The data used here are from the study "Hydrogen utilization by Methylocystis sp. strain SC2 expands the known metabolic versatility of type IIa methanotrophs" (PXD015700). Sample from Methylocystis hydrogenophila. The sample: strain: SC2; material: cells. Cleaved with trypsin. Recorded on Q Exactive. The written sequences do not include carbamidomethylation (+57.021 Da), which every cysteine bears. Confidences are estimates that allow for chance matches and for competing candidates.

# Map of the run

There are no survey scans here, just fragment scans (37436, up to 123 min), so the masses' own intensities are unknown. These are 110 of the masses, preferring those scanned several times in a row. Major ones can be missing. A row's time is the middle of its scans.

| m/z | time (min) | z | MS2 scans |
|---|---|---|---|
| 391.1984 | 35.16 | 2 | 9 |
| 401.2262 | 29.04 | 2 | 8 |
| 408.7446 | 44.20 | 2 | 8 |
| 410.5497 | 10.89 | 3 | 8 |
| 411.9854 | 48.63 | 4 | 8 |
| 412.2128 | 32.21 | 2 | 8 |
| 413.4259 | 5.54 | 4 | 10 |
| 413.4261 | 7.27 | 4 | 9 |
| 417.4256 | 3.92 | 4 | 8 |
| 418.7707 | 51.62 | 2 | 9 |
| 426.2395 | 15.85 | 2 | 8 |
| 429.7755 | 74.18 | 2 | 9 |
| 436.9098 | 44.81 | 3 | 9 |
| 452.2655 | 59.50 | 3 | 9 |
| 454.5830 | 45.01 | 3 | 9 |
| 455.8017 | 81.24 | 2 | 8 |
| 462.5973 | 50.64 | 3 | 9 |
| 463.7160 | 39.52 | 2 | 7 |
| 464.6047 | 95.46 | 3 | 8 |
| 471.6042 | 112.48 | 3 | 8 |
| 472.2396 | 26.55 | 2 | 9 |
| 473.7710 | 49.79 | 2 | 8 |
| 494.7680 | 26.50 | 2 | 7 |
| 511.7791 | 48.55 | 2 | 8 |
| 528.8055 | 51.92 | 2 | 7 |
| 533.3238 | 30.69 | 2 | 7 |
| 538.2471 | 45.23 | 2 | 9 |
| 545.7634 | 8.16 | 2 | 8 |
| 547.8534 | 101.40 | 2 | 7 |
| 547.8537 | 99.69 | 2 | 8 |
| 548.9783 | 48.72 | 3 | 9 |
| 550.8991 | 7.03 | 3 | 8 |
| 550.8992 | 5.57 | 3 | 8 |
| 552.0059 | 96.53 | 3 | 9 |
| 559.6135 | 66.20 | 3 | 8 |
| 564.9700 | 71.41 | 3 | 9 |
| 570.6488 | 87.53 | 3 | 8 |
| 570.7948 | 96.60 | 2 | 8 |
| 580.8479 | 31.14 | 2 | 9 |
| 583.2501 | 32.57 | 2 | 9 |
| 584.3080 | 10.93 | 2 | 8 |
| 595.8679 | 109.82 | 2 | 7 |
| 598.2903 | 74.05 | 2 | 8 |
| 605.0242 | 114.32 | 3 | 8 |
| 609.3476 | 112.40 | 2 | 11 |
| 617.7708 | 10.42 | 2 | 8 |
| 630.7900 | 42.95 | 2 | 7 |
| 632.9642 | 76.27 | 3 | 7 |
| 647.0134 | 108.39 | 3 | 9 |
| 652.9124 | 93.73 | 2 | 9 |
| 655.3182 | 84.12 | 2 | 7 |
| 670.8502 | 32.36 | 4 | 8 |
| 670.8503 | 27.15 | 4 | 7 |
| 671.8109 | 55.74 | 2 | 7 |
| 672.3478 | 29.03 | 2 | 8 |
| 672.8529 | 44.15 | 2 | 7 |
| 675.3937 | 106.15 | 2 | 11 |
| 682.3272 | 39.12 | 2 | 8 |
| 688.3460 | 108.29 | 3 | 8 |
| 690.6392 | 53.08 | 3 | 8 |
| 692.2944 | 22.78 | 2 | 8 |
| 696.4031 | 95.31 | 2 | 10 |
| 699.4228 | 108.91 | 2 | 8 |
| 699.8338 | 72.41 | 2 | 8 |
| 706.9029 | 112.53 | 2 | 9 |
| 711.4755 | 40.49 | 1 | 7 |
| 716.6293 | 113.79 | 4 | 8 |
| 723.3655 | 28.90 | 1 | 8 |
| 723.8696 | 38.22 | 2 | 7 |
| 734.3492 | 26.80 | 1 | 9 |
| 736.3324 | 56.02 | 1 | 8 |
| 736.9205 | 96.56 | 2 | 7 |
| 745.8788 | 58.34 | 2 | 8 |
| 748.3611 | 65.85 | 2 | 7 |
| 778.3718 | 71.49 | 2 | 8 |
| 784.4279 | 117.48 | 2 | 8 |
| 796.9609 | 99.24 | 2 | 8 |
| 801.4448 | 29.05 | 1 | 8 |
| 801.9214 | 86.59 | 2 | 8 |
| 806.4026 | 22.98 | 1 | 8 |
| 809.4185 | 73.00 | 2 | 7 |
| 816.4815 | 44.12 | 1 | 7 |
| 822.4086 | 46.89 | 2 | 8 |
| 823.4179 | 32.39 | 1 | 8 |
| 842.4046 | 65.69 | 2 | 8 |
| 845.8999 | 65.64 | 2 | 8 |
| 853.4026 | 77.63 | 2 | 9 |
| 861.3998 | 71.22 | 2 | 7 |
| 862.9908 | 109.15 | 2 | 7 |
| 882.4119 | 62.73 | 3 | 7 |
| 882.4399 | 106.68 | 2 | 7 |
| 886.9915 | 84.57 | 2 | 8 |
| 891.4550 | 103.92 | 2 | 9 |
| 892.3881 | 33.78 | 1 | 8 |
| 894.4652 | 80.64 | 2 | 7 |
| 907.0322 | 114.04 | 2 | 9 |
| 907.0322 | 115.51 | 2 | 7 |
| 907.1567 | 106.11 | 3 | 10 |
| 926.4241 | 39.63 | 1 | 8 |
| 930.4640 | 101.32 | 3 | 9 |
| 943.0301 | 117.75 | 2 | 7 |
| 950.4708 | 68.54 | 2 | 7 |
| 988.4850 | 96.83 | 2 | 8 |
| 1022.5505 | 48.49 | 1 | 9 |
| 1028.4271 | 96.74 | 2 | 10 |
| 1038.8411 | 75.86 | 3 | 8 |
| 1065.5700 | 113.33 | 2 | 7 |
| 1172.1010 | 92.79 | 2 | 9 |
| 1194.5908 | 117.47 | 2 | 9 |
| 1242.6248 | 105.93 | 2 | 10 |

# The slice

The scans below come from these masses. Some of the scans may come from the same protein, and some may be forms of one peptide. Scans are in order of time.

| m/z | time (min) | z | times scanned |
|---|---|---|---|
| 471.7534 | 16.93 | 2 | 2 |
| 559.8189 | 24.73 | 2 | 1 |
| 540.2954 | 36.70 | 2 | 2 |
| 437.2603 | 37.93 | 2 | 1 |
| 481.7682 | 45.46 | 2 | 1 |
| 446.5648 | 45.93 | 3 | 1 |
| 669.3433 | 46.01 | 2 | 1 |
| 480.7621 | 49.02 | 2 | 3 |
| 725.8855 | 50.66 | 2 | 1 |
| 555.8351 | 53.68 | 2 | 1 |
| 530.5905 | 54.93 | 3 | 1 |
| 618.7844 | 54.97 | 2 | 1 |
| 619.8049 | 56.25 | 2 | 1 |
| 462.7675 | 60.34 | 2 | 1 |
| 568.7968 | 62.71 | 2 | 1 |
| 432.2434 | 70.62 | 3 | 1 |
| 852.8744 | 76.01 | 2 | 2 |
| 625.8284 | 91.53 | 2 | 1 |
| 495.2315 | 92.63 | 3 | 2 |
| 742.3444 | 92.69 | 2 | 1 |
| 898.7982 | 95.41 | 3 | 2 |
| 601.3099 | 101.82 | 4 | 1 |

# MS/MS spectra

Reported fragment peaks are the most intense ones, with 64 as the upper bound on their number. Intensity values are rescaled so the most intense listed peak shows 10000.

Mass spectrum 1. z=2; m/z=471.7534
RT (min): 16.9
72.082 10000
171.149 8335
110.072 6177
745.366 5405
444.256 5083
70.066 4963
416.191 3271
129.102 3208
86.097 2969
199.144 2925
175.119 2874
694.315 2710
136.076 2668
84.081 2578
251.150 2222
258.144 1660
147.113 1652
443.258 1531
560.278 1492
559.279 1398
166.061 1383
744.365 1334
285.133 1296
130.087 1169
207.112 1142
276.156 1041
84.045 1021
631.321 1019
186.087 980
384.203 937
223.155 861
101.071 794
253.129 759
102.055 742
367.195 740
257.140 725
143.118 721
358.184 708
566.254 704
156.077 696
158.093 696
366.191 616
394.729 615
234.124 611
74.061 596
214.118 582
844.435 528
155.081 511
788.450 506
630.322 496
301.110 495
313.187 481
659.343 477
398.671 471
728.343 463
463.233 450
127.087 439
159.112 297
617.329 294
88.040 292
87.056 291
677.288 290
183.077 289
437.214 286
Annotation: 175.119 y1+ +R, 444.256 y4+ +PAT, 559.279 y5+ +D, 630.322 y6+ +A, 744.365 y7+ +N, 199.144 b2+ +VV, 313.187 b3+ +N, 158.093 y1-NH3+, 214.118 y4-NH3++, 367.195 b4-NH3+, 171.149 a2+, 70.066 Imm-P, 72.082 Imm-V, 74.061 Imm-T, 87.056 Imm-N, 88.040 Imm-D
Best candidate: VVNADPATR
Estimated confidence: confident

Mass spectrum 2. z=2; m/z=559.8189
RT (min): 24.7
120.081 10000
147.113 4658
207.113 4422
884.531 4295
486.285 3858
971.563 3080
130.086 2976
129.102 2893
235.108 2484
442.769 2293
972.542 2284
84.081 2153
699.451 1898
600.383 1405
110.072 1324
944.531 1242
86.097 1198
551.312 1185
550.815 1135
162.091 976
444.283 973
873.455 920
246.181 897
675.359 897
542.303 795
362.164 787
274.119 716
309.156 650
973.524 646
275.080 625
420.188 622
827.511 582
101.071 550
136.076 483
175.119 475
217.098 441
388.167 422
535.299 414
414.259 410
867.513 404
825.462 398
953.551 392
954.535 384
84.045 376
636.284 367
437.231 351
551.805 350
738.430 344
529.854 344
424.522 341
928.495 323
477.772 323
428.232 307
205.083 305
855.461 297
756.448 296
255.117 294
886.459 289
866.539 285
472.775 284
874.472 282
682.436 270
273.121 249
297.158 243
Annotation: 147.113 y1+ +K, 246.181 y2+ +V, 444.283 y4+ +PT, 600.383 y5+ +R, 699.451 y6+ +V, 827.511 y7+ +Q, 414.259 y7++, 884.531 y8+ +G, 442.769 y8++, 971.563 y9+ +S, 486.285 y9++, 235.108 b2+ +FS, 420.188 b4+ +GQ, 675.359 b6+ +VR, 873.455 b8+ +PT, 437.231 b8++, 129.102 y1-H2O+, 130.086 y1-NH3+, 953.551 y9-H2O+, 954.535 y9-NH3+, 477.772 y9-NH3++, 217.098 b2-H2O+, 274.119 b3-H2O+, 428.232 b8-H2O++, 207.113 a2+, 550.815 p-H2O++, 273.121 int. SGQ, 84.045 Imm-Q-NH3, 84.081 Imm-K-NH3, 101.071 Imm-Q, 120.081 Imm-F, 551.312 p-H2O++ iso1
Best candidate: FSGQVRPTVK
Estimated confidence: confident

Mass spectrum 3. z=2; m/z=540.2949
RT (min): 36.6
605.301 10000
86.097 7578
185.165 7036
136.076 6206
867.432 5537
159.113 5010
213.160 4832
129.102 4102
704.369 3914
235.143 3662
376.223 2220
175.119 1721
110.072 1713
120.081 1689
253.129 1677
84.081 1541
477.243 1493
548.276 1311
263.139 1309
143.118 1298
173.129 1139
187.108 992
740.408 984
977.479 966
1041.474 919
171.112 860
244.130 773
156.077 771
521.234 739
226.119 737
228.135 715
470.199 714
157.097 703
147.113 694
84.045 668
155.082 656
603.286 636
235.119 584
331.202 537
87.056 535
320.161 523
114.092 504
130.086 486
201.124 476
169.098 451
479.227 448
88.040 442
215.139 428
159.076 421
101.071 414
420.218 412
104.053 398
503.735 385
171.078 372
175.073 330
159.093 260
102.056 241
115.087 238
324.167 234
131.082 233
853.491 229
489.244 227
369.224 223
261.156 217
Annotation: 175.119 y1+ +R, 420.218 y4+ +TSG, 477.243 y5+ +G, 548.276 y6+ +A, 605.301 y7+ +G, 704.369 y8+ +V, 867.432 y9+ +Y, 213.160 b2+ +LV, 376.223 b3+ +Y, 185.165 a2+, 129.102 int. VG-CO, 131.082 int. GT-CO, 157.097 int. VG, 159.076 int. GT, 228.135 int. VGA, 235.143 int. VY-CO, 263.139 int. VY, 320.161 int. YVG, 86.097 Imm-L/I, 136.076 Imm-Y
Best candidate: LVYVGAGTSGR
Estimated confidence: confident

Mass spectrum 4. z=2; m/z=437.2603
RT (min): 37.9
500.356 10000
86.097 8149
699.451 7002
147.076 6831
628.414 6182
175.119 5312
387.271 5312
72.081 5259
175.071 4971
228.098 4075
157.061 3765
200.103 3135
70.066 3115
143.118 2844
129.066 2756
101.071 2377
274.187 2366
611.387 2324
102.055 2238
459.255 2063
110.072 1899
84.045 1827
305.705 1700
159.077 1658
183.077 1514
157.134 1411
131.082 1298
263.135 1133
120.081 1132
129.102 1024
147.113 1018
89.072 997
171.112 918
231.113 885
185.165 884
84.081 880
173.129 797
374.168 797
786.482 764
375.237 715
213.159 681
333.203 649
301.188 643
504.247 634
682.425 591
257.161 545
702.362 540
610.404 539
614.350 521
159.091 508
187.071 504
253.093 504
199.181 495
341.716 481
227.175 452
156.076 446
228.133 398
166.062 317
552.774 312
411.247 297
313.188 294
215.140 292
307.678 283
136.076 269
Annotation: 175.119 y1+ +R, 274.187 y2+ +V, 387.271 y3+ +I, 500.356 y4+ +I, 628.414 y5+ +Q, 699.451 y6+ +A, 786.482 y7+ +S, 175.071 b2+ +SS, 374.168 b4+ +AQ, 257.161 y2-NH3+, 611.387 y5-NH3+, 682.425 y6-NH3+, 341.716 y6-NH3++, 157.061 b2-H2O+, 228.098 b3-H2O+, 147.076 a2+, 131.082 int. SA-CO, 159.077 int. SA, 185.165 int. IV-CO, 199.181 int. II-CO, 200.103 int. AQ, 213.159 int. IV, 227.175 int. II, 313.188 int. AQI, 72.081 Imm-V, 84.045 Imm-Q-NH3, 86.097 Imm-L/I, 101.071 Imm-Q
Best candidate: SSAQIIVR
Estimated confidence: confident

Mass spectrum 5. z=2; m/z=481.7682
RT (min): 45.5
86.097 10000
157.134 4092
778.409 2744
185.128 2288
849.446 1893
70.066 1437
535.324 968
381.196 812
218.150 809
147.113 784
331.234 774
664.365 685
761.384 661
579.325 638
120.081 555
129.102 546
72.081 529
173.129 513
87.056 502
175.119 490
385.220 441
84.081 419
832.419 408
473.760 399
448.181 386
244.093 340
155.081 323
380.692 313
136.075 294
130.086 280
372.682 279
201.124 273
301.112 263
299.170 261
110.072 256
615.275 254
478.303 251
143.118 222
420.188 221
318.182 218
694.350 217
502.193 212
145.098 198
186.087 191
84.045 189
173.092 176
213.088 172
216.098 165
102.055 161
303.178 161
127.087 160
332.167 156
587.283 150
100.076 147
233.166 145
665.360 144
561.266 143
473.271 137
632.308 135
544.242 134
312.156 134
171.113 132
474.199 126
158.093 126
Annotation: 147.113 y1+ +K, 218.150 y2+ +A, 331.234 y3+ +L, 478.303 y4+ +F, 535.324 y5+ +G, 664.365 y6+ +E, 778.409 y7+ +N, 849.446 y8+ +A, 185.128 b2+ +LA, 299.170 b3+ +N, 632.308 b6+ +EGF, 129.102 y1-H2O+, 130.086 y1-NH3+, 201.124 y2-NH3+, 761.384 y7-NH3+, 381.196 y7-NH3++, 832.419 y8-NH3+, 615.275 b6-NH3+, 157.134 a2+, 158.093 int. AN-CO, 186.087 int. AN, 216.098 int. NE-CO, 244.093 int. NE, 301.112 int. NEG, 318.182 int. GFL, 448.181 int. NEGF, 84.045 Imm-E-H2O, 84.081 Imm-K-NH3, 86.097 Imm-L/I, 87.056 Imm-N, 102.055 Imm-E, 120.081 Imm-F
Best candidate: LANEGFLAK
Estimated confidence: confident

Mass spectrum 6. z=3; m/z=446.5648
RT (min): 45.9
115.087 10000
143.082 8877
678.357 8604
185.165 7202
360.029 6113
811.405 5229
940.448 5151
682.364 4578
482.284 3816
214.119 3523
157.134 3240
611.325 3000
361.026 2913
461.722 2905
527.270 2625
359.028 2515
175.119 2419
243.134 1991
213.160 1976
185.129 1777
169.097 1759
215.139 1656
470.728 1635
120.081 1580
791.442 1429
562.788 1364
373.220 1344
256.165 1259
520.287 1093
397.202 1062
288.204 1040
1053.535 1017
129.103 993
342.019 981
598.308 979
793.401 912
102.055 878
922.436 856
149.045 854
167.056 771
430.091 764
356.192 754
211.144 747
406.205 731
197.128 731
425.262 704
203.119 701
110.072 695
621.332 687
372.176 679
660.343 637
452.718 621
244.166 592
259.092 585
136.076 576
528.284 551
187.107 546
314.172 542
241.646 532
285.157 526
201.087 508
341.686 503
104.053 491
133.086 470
Annotation: -
Best candidate: unidentified

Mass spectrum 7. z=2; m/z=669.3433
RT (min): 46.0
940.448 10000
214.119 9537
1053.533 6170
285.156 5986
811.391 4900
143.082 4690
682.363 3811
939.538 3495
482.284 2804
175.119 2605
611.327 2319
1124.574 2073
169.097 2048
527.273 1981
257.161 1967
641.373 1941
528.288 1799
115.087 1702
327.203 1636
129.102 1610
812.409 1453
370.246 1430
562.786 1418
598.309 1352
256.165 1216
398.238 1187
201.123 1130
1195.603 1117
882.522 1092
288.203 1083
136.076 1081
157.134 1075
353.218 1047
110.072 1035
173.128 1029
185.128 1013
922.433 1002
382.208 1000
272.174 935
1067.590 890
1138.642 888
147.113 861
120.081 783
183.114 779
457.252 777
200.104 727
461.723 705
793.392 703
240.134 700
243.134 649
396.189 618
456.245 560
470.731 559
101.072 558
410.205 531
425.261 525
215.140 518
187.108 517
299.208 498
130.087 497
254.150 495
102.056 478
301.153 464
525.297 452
Annotation: -
Best candidate: no peptide assigned

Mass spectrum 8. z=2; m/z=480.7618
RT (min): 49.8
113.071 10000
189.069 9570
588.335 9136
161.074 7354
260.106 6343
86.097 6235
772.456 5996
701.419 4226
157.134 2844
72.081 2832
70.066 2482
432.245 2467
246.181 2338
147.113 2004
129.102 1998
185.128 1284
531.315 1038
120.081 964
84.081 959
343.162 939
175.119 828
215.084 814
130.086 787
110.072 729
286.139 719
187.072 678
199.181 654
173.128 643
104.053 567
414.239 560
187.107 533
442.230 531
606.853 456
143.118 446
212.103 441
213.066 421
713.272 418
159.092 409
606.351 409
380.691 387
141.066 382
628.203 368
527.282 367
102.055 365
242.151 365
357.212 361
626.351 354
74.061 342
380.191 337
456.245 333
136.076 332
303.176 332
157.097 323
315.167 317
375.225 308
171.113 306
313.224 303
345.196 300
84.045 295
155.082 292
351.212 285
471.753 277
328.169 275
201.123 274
Annotation: 147.113 y1+ +K, 246.181 y2+ +V, 375.225 y3+ +E, 432.245 y4+ +G, 531.315 y5+ +V, 588.335 y6+ +G, 701.419 y7+ +L, 351.212 y7++, 772.456 y8+ +A, 189.069 b2+ +GM, 260.106 b3+ +A, 129.102 y1-H2O+, 130.086 y1-NH3+, 357.212 y3-H2O+, 414.239 y4-H2O+, 161.074 a2+, 471.753 p-H2O++, 143.118 int. LG-CO, 157.097 int. GV, 157.134 int. AL-CO, 171.113 int. LG, 185.128 int. AL, 187.072 int. GE, 242.151 int. ALG, 286.139 int. VGE, 343.162 int. GVGE, 72.081 Imm-V, 84.045 Imm-E-H2O, 84.081 Imm-K-NH3, 86.097 Imm-L/I, 102.055 Imm-E, 104.053 Imm-M
Best candidate: GMALGVGEVK
Estimated confidence: confident

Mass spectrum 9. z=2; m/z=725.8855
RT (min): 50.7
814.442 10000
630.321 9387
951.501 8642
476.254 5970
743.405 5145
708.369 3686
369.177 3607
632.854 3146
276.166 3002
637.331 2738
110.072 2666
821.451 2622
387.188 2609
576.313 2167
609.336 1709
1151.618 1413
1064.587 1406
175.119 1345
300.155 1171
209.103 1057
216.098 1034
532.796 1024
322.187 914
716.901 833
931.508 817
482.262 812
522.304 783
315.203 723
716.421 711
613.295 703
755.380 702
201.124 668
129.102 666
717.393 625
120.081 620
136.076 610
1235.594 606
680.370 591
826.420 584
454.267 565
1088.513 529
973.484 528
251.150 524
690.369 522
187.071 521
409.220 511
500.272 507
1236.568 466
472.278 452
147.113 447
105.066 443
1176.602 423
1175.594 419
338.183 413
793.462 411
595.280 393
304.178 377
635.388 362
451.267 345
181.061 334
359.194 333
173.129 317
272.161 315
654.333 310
Annotation: 175.119 y1+ +R, 338.183 y2+ +Y, 409.220 y3+ +A, 637.331 y5+ +ID, 708.369 y6+ +A, 201.124 b2+ +TV, 743.405 b7+, 814.442 b8+ +A, 630.321 b12-NH3++, 173.129 a2+, 300.155 int. AID, 387.188 int. EVSA, 136.076 Imm-Y
Best candidate: TVREVSAAIDAYR
Estimated confidence: possible
Alternative assignments: VTADQKKAAESFR (unlikely)
Likely also present: SQFDFATAAEAHR, 2+, precursor 725.84. Ions: 216.098 b2+, 654.333 y6+, 755.380 y7+, 826.420 y8+, 973.484 y9+, 1088.513 y10+

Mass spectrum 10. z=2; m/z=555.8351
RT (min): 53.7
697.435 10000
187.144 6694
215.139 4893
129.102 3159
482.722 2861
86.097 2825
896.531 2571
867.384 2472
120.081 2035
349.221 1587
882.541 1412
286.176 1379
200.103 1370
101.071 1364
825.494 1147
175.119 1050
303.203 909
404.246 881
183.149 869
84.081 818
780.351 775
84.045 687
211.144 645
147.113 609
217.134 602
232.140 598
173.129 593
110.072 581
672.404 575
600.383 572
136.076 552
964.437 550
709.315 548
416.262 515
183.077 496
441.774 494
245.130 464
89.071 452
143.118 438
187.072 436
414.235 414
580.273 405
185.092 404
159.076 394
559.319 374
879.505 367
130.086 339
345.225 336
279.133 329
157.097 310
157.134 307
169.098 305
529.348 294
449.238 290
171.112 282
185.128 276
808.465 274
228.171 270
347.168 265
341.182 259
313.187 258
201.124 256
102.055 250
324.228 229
Annotation: 175.119 y1+ +R, 345.225 y3+ +AV, 416.262 y4+ +A, 529.348 y5+ +L, 600.383 y6+ +A, 697.435 y7+ +P, 349.221 y7++, 825.494 y8+ +Q, 896.531 y9+ +A, 215.139 b2+ +TL, 286.176 b3+ +A, 414.235 b4+ +Q, 808.465 y8-NH3+, 879.505 y9-NH3+, 187.144 a2+, 143.118 int. AV-CO, 157.134 int. LA-CO, 169.098 int. PA, 171.112 int. AV, 185.128 int. LA, 200.103 int. AQ, 313.187 int. LAQ, 84.045 Imm-Q-NH3, 86.097 Imm-L/I, 101.071 Imm-Q
Best candidate: TLAQPALAAVR
Estimated confidence: confident

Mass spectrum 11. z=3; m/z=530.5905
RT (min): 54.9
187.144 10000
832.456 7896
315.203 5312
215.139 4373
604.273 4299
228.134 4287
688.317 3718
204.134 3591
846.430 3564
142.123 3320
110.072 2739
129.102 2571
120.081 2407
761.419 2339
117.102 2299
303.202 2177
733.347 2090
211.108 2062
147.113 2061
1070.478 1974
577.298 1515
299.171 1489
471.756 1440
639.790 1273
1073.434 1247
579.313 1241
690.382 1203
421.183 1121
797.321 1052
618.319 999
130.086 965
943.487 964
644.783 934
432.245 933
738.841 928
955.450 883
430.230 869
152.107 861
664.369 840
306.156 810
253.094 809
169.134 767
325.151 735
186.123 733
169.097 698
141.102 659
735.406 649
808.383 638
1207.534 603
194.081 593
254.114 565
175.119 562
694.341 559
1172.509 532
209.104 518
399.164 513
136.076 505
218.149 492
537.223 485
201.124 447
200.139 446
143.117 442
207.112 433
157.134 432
Annotation: 147.113 y1+ +K, 204.134 y2+ +G, 303.202 y3+ +V, 152.107 y3++, 432.245 y4+ +E, 579.313 y5+ +F, 694.341 y6+ +D, 808.383 y7+ +N, 955.450 y8+ +F, 1070.478 y9+ +D, 1207.534 y10+ +H, 604.273 y10++, 639.790 y11++ +A, 688.317 y12++ +P, 738.841 y13++ +T, 215.139 b2+ +IT, 129.102 y1-H2O+, 130.086 y1-NH3+, 186.123 y2-H2O+, 187.144 a2+, 141.102 int. PA-CO, 169.097 int. PA, 209.104 int. AH, 253.094 int. HD, 306.156 int. PAH, 421.183 int. PAHD, 110.072 Imm-H, 120.081 Imm-F
Best candidate: ITPAHDFNDFEVGK
Estimated confidence: confident

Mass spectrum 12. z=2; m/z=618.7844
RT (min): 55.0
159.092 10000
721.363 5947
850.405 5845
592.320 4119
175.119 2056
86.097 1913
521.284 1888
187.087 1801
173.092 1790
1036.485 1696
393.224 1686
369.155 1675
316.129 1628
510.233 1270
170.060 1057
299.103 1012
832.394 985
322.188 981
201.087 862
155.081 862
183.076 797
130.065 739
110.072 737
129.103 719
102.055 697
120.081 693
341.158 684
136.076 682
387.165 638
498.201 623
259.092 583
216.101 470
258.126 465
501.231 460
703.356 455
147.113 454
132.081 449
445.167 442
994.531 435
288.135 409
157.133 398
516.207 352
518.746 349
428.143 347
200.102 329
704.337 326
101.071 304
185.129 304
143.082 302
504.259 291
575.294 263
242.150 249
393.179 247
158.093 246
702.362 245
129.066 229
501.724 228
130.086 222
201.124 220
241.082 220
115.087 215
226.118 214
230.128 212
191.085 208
Annotation: -
Best candidate: unknown

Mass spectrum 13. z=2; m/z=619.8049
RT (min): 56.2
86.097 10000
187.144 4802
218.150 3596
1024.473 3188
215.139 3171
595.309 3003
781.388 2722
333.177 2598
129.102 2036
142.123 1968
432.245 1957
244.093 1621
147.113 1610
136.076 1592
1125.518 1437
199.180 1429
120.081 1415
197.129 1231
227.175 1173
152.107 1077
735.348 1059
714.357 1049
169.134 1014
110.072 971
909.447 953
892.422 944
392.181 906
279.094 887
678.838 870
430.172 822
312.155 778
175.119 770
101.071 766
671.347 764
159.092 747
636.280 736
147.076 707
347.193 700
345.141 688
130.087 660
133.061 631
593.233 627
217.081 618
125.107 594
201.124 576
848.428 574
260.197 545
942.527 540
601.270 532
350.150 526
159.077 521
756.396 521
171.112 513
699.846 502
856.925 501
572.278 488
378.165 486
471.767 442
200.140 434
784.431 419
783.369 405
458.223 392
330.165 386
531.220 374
Annotation: 147.113 y1+ +K, 218.150 y2+ +A, 333.177 y3+ +D, 432.245 y4+ +V, 595.309 y5+ +Y, 781.388 y6+ +W, 909.447 y7+ +Q, 1024.473 y8+ +D, 1125.518 y9+ +T, 215.139 b2+ +LT, 330.165 b3+ +D, 458.223 b4+ +Q, 129.102 y1-H2O+, 130.087 y1-NH3+, 200.140 y2-H2O+, 201.124 y2-NH3+, 892.422 y7-NH3+, 197.129 b2-H2O+, 312.155 b3-H2O+, 187.144 a2+, 217.081 int. TD, 244.093 int. DQ, 345.141 int. TDQ, 350.150 int. WY, 378.165 int. YVD, 430.172 int. DQW, 531.220 int. TDQW, 593.233 int. DQWY, 86.097 Imm-L/I, 101.071 Imm-Q, 136.076 Imm-Y, 159.092 Imm-W
Best candidate: LTDQWYVDAK
Estimated confidence: confident

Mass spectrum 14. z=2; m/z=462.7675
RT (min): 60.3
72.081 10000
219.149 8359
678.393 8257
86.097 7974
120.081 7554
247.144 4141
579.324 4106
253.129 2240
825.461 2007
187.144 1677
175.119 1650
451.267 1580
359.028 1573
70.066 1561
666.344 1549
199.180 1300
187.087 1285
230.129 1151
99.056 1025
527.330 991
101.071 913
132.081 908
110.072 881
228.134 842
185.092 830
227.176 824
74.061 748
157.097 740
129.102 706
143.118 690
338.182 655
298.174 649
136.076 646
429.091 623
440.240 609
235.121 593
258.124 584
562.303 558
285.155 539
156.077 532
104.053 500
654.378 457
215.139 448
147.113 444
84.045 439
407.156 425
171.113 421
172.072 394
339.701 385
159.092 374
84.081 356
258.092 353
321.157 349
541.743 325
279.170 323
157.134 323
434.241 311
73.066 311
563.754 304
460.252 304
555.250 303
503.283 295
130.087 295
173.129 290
Annotation: 175.119 y1+ +R, 338.182 y2+ +Y, 451.267 y3+ +L, 579.324 y4+ +Q, 678.393 y5+ +V, 339.701 y5++, 825.461 y6+ +F, 247.144 b2+ +VF, 321.157 y2-NH3+, 434.241 y3-NH3+, 562.303 y4-NH3+, 219.149 a2+, 228.134 int. VQ, 72.081 Imm-V, 84.045 Imm-Q-NH3, 86.097 Imm-L/I, 101.071 Imm-Q, 120.081 Imm-F, 136.076 Imm-Y
Best candidate: VFVQLYR
Estimated confidence: confident

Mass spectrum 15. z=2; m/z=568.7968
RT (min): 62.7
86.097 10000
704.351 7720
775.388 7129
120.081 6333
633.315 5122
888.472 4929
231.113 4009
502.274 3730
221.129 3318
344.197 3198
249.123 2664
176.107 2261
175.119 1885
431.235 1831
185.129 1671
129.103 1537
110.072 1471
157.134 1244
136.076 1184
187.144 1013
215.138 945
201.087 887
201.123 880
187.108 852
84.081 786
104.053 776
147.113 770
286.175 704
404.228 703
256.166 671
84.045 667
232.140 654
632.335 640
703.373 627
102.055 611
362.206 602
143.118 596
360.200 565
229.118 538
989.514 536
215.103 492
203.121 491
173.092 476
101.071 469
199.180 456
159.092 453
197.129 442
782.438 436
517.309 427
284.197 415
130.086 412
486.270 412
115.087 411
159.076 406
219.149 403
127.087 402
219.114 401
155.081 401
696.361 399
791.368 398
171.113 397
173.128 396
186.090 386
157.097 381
Annotation: 175.119 y1+ +R, 232.140 y2+ +G, 360.200 y3+ +Q, 431.235 y4+ +A, 502.274 y5+ +A, 633.315 y6+ +M, 704.351 y7+ +A, 775.388 y8+ +A, 888.472 y9+ +L, 989.514 y10+ +T, 249.123 b2+ +FT, 362.206 b3+ +L, 231.113 b2-H2O+, 344.197 b3-H2O+, 486.270 b5-H2O+, 221.129 a2+, 157.134 int. LA-CO, 185.129 int. LA, 187.144 int. TL-CO, 197.129 int. TL-H2O, 215.138 int. TL, 256.166 int. LAA, 286.175 int. TLA, 84.045 Imm-Q-NH3, 86.097 Imm-L/I, 101.071 Imm-Q, 104.053 Imm-M, 120.081 Imm-F
Best candidate: FTLAAMAAQGR
Estimated confidence: confident

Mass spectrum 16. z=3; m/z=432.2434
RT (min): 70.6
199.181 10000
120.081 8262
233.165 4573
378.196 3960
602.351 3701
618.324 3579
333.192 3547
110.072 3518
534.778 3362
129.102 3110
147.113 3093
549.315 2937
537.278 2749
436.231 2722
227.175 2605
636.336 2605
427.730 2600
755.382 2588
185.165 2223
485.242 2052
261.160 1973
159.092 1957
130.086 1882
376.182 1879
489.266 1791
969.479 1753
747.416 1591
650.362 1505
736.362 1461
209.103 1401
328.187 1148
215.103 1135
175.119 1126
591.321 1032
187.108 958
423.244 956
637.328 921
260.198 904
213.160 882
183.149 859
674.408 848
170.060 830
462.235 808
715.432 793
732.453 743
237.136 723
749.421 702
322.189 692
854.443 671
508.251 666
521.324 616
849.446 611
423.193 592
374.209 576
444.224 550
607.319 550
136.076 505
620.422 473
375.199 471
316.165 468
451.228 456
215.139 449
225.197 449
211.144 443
Annotation: 147.113 y1+ +K, 333.192 y2+ +W, 462.235 y3+ +E, 618.324 y5+ +GV, 755.382 y6+ +H, 378.196 y6++, 427.730 y7++ +V, 969.479 y8+ +D, 485.242 y8++, 534.778 y9++ +V, 591.321 y10++ +L, 227.175 b2+ +LL, 129.102 y1-H2O+, 130.086 y1-NH3+, 316.165 y2-NH3+, 444.224 y3-H2O+, 199.181 a2+, 185.165 int. LV-CO, 187.108 int. VD-CO, 213.160 int. LV, 215.103 int. VD, 237.136 int. VH, 328.187 int. LVD, 451.228 int. VDVH, 110.072 Imm-H, 159.092 Imm-W
Best candidate: LLVDVHGVEWK
Estimated confidence: confident

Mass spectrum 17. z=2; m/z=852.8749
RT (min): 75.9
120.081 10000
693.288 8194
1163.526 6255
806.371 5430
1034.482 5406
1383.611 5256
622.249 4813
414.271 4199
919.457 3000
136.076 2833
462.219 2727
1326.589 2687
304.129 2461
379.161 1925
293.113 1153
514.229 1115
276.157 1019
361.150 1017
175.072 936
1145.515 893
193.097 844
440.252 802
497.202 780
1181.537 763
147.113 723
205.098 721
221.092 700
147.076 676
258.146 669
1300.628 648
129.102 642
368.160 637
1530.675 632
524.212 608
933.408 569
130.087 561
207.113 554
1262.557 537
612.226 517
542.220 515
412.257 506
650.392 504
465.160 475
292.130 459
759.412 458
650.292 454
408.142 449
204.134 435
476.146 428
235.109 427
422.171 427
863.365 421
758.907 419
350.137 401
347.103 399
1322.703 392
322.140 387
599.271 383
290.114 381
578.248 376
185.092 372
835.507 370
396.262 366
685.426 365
Annotation: 147.113 y1+ +K, 276.157 y2+ +E, 462.219 y4+ +GE, 622.249 y5+ +C, 693.288 y6+ +A, 806.371 y7+ +L, 919.457 y8+ +L, 1034.482 y9+ +D, 1163.526 y10+ +E, 1326.589 y11+ +Y, 1383.611 y12+ +G, 1530.675 y13+ +F, 175.072 b2+ +SS, 322.140 b3+ +F, 379.161 b4+ +G, 542.220 b5+ +Y, 129.102 y1-H2O+, 130.087 y1-NH3+, 258.146 y2-H2O+, 1145.515 y10-H2O+, 304.129 b3-H2O+, 361.150 b4-H2O+, 524.212 b5-H2O+, 147.076 a2+, 514.229 a5+, 193.097 int. GY-CO, 205.098 int. FG, 207.113 int. SF-CO, 221.092 int. GY, 235.109 int. SF, 292.130 int. SFG, 293.113 int. YE, 347.103 int. CGE, 350.137 int. GYE, 368.160 int. FGY, 408.142 int. YED, 465.160 int. GYED, 476.146 int. CGEE, 497.202 int. FGYE, 120.081 Imm-F, 136.076 Imm-Y
Best candidate: SSFGYEDLLACGEEK
Estimated confidence: confident

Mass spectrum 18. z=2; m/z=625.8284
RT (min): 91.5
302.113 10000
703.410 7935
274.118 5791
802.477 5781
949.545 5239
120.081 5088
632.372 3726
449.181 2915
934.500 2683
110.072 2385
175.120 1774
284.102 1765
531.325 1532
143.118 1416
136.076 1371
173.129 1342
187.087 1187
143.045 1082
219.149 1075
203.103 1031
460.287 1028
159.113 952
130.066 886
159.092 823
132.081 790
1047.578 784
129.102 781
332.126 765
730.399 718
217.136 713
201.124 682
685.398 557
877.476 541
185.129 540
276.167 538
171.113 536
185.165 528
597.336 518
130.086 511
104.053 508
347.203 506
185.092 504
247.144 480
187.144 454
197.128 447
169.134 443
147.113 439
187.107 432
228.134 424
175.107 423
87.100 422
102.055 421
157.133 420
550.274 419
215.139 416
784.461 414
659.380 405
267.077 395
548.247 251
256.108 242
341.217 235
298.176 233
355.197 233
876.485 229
Annotation: 175.120 y1+ +R, 276.167 y2+ +T, 347.203 y3+ +A, 460.287 y4+ +L, 531.325 y5+ +A, 632.372 y6+ +T, 703.410 y7+ +A, 802.477 y8+ +V, 949.545 y9+ +F, 302.113 b2+ +DW, 449.181 b3+ +F, 548.247 b4+ +V, 685.398 y7-H2O+, 784.461 y8-H2O+, 284.102 b2-H2O+, 274.118 a2+, 143.118 int. VA-CO, 157.133 int. AL-CO, 171.113 int. VA, 185.129 int. AL, 219.149 int. FV-CO, 247.144 int. FV, 120.081 Imm-F, 159.092 Imm-W
Best candidate: DWFVATALATR
Estimated confidence: confident

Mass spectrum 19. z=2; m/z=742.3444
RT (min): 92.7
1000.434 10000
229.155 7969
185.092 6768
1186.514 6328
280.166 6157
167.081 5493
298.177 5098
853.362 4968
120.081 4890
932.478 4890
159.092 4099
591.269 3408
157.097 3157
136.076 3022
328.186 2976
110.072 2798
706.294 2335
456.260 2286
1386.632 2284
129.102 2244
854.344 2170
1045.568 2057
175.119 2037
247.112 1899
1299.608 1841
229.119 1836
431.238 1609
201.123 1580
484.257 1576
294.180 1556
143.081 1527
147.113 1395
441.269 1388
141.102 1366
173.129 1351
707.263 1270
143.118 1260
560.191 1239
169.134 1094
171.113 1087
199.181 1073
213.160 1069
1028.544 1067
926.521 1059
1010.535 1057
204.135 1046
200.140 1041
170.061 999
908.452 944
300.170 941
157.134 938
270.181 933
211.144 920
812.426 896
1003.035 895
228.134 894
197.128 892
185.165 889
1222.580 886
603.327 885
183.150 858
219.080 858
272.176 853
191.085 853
Annotation: 147.113 y1+ +K, 294.180 y2+ +F, 431.238 y3+ +H, 591.269 y4+ +C, 706.294 y5+ +D, 853.362 y6+ +F, 1000.434 y7+ +F, 1186.514 y8+ +W, 1299.608 y9+ +L, 1386.632 y10+ +S, 185.092 b2+ +PS, 298.177 b3+ +L, 484.257 b4+ +W, 129.102 y1-H2O+, 167.081 b2-H2O+, 280.166 b3-H2O+, 157.097 a2+, 270.181 a3+, 456.260 a4+, 173.129 int. SL-CO, 201.123 int. SL, 272.176 int. LW-CO, 300.170 int. LW, 560.191 int. FDCH, 110.072 Imm-H, 120.081 Imm-F, 159.092 Imm-W
Best candidate: PSLWFFDCHFK
Estimated confidence: confident

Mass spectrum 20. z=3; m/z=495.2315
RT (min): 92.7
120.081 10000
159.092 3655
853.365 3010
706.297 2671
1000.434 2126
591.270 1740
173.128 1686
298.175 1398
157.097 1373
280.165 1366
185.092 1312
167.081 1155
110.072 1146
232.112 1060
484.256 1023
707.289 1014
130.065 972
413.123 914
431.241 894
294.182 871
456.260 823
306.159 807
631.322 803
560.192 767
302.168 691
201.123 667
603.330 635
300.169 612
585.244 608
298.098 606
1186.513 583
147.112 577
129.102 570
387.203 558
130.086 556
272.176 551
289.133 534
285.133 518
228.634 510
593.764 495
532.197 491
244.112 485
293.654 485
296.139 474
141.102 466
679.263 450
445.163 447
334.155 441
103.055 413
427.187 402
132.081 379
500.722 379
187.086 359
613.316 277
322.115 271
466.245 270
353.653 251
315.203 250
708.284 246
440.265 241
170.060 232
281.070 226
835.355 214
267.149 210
Same neutral mass as scan 19, in a different charge state and at about the same time. Shared peaks include scan 19's y1+, y2+, y3+, y4+, y5+, y6+, y7+ and y8+.
Annotation: 147.112 y1+ +K, 294.182 y2+ +F, 431.241 y3+ +H, 591.270 y4+ +C, 296.139 y4++, 706.297 y5+ +D, 353.653 y5++, 853.365 y6+ +F, 427.187 y6++, 1000.434 y7+ +F, 500.722 y7++, 1186.513 y8+ +W, 593.764 y8++, 185.092 b2+ +PS, 298.175 b3+ +L, 484.256 b4+ +W, 631.322 b5+ +F, 129.102 y1-H2O+, 130.086 y1-NH3+, 835.355 y6-H2O+, 585.244 y8-NH3++, 167.081 b2-H2O+, 280.165 b3-H2O+, 466.245 b4-H2O+, 613.316 b5-H2O+, 157.097 a2+, 456.260 a4+, 603.330 a5+, 173.128 int. SL-CO, 201.123 int. SL, 272.176 int. LW-CO, 285.133 int. HF, 298.098 int. CH, 300.169 int. LW, 306.159 int. WF-CO, 334.155 int. WF, 387.203 int. SLW, 413.123 int. DCH, 445.163 int. CHF, 560.192 int. FDCH, 110.072 Imm-H, 120.081 Imm-F, 159.092 Imm-W
Best candidate: PSLWFFDCHFK
Estimated confidence: confident

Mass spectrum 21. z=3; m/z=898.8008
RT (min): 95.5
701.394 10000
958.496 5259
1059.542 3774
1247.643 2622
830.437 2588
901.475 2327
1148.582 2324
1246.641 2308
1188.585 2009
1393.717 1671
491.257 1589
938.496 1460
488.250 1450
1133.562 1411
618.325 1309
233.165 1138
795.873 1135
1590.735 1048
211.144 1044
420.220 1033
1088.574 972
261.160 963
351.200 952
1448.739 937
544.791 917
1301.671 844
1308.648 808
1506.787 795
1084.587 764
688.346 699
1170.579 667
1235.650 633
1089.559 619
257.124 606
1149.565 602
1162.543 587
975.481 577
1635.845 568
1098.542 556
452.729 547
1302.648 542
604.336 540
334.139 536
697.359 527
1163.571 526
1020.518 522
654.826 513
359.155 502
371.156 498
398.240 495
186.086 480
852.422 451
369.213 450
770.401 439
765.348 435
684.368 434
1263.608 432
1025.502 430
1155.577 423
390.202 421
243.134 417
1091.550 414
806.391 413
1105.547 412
Annotation: 420.220 y4+, 491.257 y5+ +A, 604.336 y6+ +I, 701.394 y7+ +P, 351.200 y7++, 830.437 y8+ +E, 901.475 y9+ +A, 958.496 y10+ +G, 1059.542 y11+ +T, 1188.585 y12+ +E, 1301.671 y13+ +L, 1448.739 y14+ +F, 369.213 b4+, 1133.562 b11+, 1246.641 b12+ +I, 1393.717 b13+ +F, 697.359 b13++, 1506.787 b14+ +L, 1635.845 b15+ +E, 684.368 y7-NH3+, 1170.579 y12-H2O+, 211.144 int. PL, 233.165 int. IF-CO, 243.134 int. LE, 261.160 int. IF, 359.155 int. ETGA, 390.202 int. FLE, 1247.643 b12+ iso1
Best candidate: GTPLLQEADHAIFLETGAEPIAGSTR
Estimated confidence: probable

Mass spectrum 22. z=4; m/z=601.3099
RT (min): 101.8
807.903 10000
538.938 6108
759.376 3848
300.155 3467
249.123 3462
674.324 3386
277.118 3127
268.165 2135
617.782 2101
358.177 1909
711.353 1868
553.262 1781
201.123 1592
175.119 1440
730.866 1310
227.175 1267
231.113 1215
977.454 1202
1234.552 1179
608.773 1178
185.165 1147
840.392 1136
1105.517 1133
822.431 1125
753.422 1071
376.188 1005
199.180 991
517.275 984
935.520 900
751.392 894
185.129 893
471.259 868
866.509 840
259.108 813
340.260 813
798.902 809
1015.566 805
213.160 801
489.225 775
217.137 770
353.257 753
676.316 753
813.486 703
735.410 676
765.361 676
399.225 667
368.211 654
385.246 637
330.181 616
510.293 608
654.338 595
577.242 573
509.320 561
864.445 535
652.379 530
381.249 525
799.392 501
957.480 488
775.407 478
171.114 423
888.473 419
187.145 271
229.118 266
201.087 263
Annotation: 175.119 y1+ +R, 517.275 y5+, 654.338 y6+ +H, 711.353 y7+ +G, 840.392 y8+ +E, 977.454 y9+ +H, 1105.517 y11+ +GA, 553.262 y11++, 1234.552 y12+ +E, 617.782 y12++, 674.324 y13++ +I, 730.866 y14++ +L, 759.376 y15++ +G, 807.903 y16++ +P, 538.938 y16+++, 864.445 y17++ +I, 957.480 y19++ +AD, 277.118 b2+ +EF, 376.188 b3+ +V, 608.773 y12-H2O++, 798.902 y16-H2O++, 799.392 y16-NH3++, 259.108 b2-H2O+, 358.177 b3-H2O+, 471.259 b4-H2O+, 249.123 a2+, 171.114 int. GL, 185.129 int. LA, 185.165 int. VL-CO, 199.180 int. LI-CO, 201.123 int. DI-CO, 213.160 int. VL, 227.175 int. LI, 229.118 int. DI, 268.165 int. IPG, 300.155 int. LAD, 381.249 int. IPGL, 399.225 int. VLAD, 510.293 int. PGLIE
Best candidate: EFVLADIPGLIEGAHEGHGLGDR
Estimated confidence: confident

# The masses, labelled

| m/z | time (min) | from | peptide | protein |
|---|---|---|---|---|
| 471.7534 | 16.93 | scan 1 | VVNADPATR | Alpha-1,4 glucan phosphorylase (A0ABX6EH41) |
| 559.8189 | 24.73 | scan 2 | FSGQVRPTVK | fabA |
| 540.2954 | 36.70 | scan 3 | LVYVGAGTSGR | N-acetylmuramic acid 6-phosphate etherase (A0A3G8MA03) |
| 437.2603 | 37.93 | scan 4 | SSAQIIVR | valS |
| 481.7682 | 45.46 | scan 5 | LANEGFLAK | valS |
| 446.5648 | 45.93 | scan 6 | unlabelled | - |
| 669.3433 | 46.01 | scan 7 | unlabelled | - |
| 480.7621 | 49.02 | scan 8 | GMALGVGEVK | fabA |
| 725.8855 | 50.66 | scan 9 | TVREVSAAIDAYR (only a guess) | a variant or close relative of valS, if the peptide is right |
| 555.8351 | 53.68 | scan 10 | TLAQPALAAVR | a variant or close relative of valS |
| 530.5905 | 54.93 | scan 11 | ITPAHDFNDFEVGK | valS |
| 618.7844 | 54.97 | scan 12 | unlabelled | - |
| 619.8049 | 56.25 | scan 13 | LTDQWYVDAK | valS |
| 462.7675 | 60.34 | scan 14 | VFVQLYR | valS |
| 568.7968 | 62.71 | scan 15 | FTLAAMAAQGR | valS |
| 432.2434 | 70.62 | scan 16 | LLVDVHGVEWK | Alpha-1,4 glucan phosphorylase (A0ABX6EH41) |
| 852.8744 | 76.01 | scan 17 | SSFGYEDLLACGEEK | fabA |
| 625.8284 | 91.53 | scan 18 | DWFVATALATR | Alpha-1,4 glucan phosphorylase (A0ABX6EH41) |
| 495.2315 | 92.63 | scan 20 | PSLWFFDCHFK | fabA |
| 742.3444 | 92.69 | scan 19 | PSLWFFDCHFK | fabA |
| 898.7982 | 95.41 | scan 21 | GTPLLQEADHAIFLETGAEPIAGSTR | N-acetylmuramic acid 6-phosphate etherase (A0A3G8MA03) |
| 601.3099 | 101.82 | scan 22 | EFVLADIPGLIEGAHEGHGLGDR | obg |

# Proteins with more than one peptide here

- Scans 1, 16 and 18: 3 peptides of Alpha-1,4 glucan phosphorylase (F7D13_08605, A0ABX6EH41, Methylocystis rosea). These scans cover residues 87-97, 386-396 and 663-671 of its 863 residues.
- Scans 2, 8, 17, 19 and 20: 4 peptides of 3-hydroxydecanoyl-[acyl-carrier-protein] dehydratase (fabA, A0ABX6EIX5, Methylocystis rosea). These scans cover residues 6-20, 63-73 and 104-123 of its 174 residues.
- Scans 3 and 21: 2 peptides of N-acetylmuramic acid 6-phosphate etherase (EHO51_17360, A0A3G8MA03, Methylocystis rosea). These scans cover residues 63-73 and 167-192 of its 318 residues.
- Scans 4, 5, 10, 11, 13, 14 and 15: 7 peptides of Valine--tRNA ligase (valS, A0ABX6EME2, Methylocystis rosea) or of its close relatives. Scan 9 may belong here too.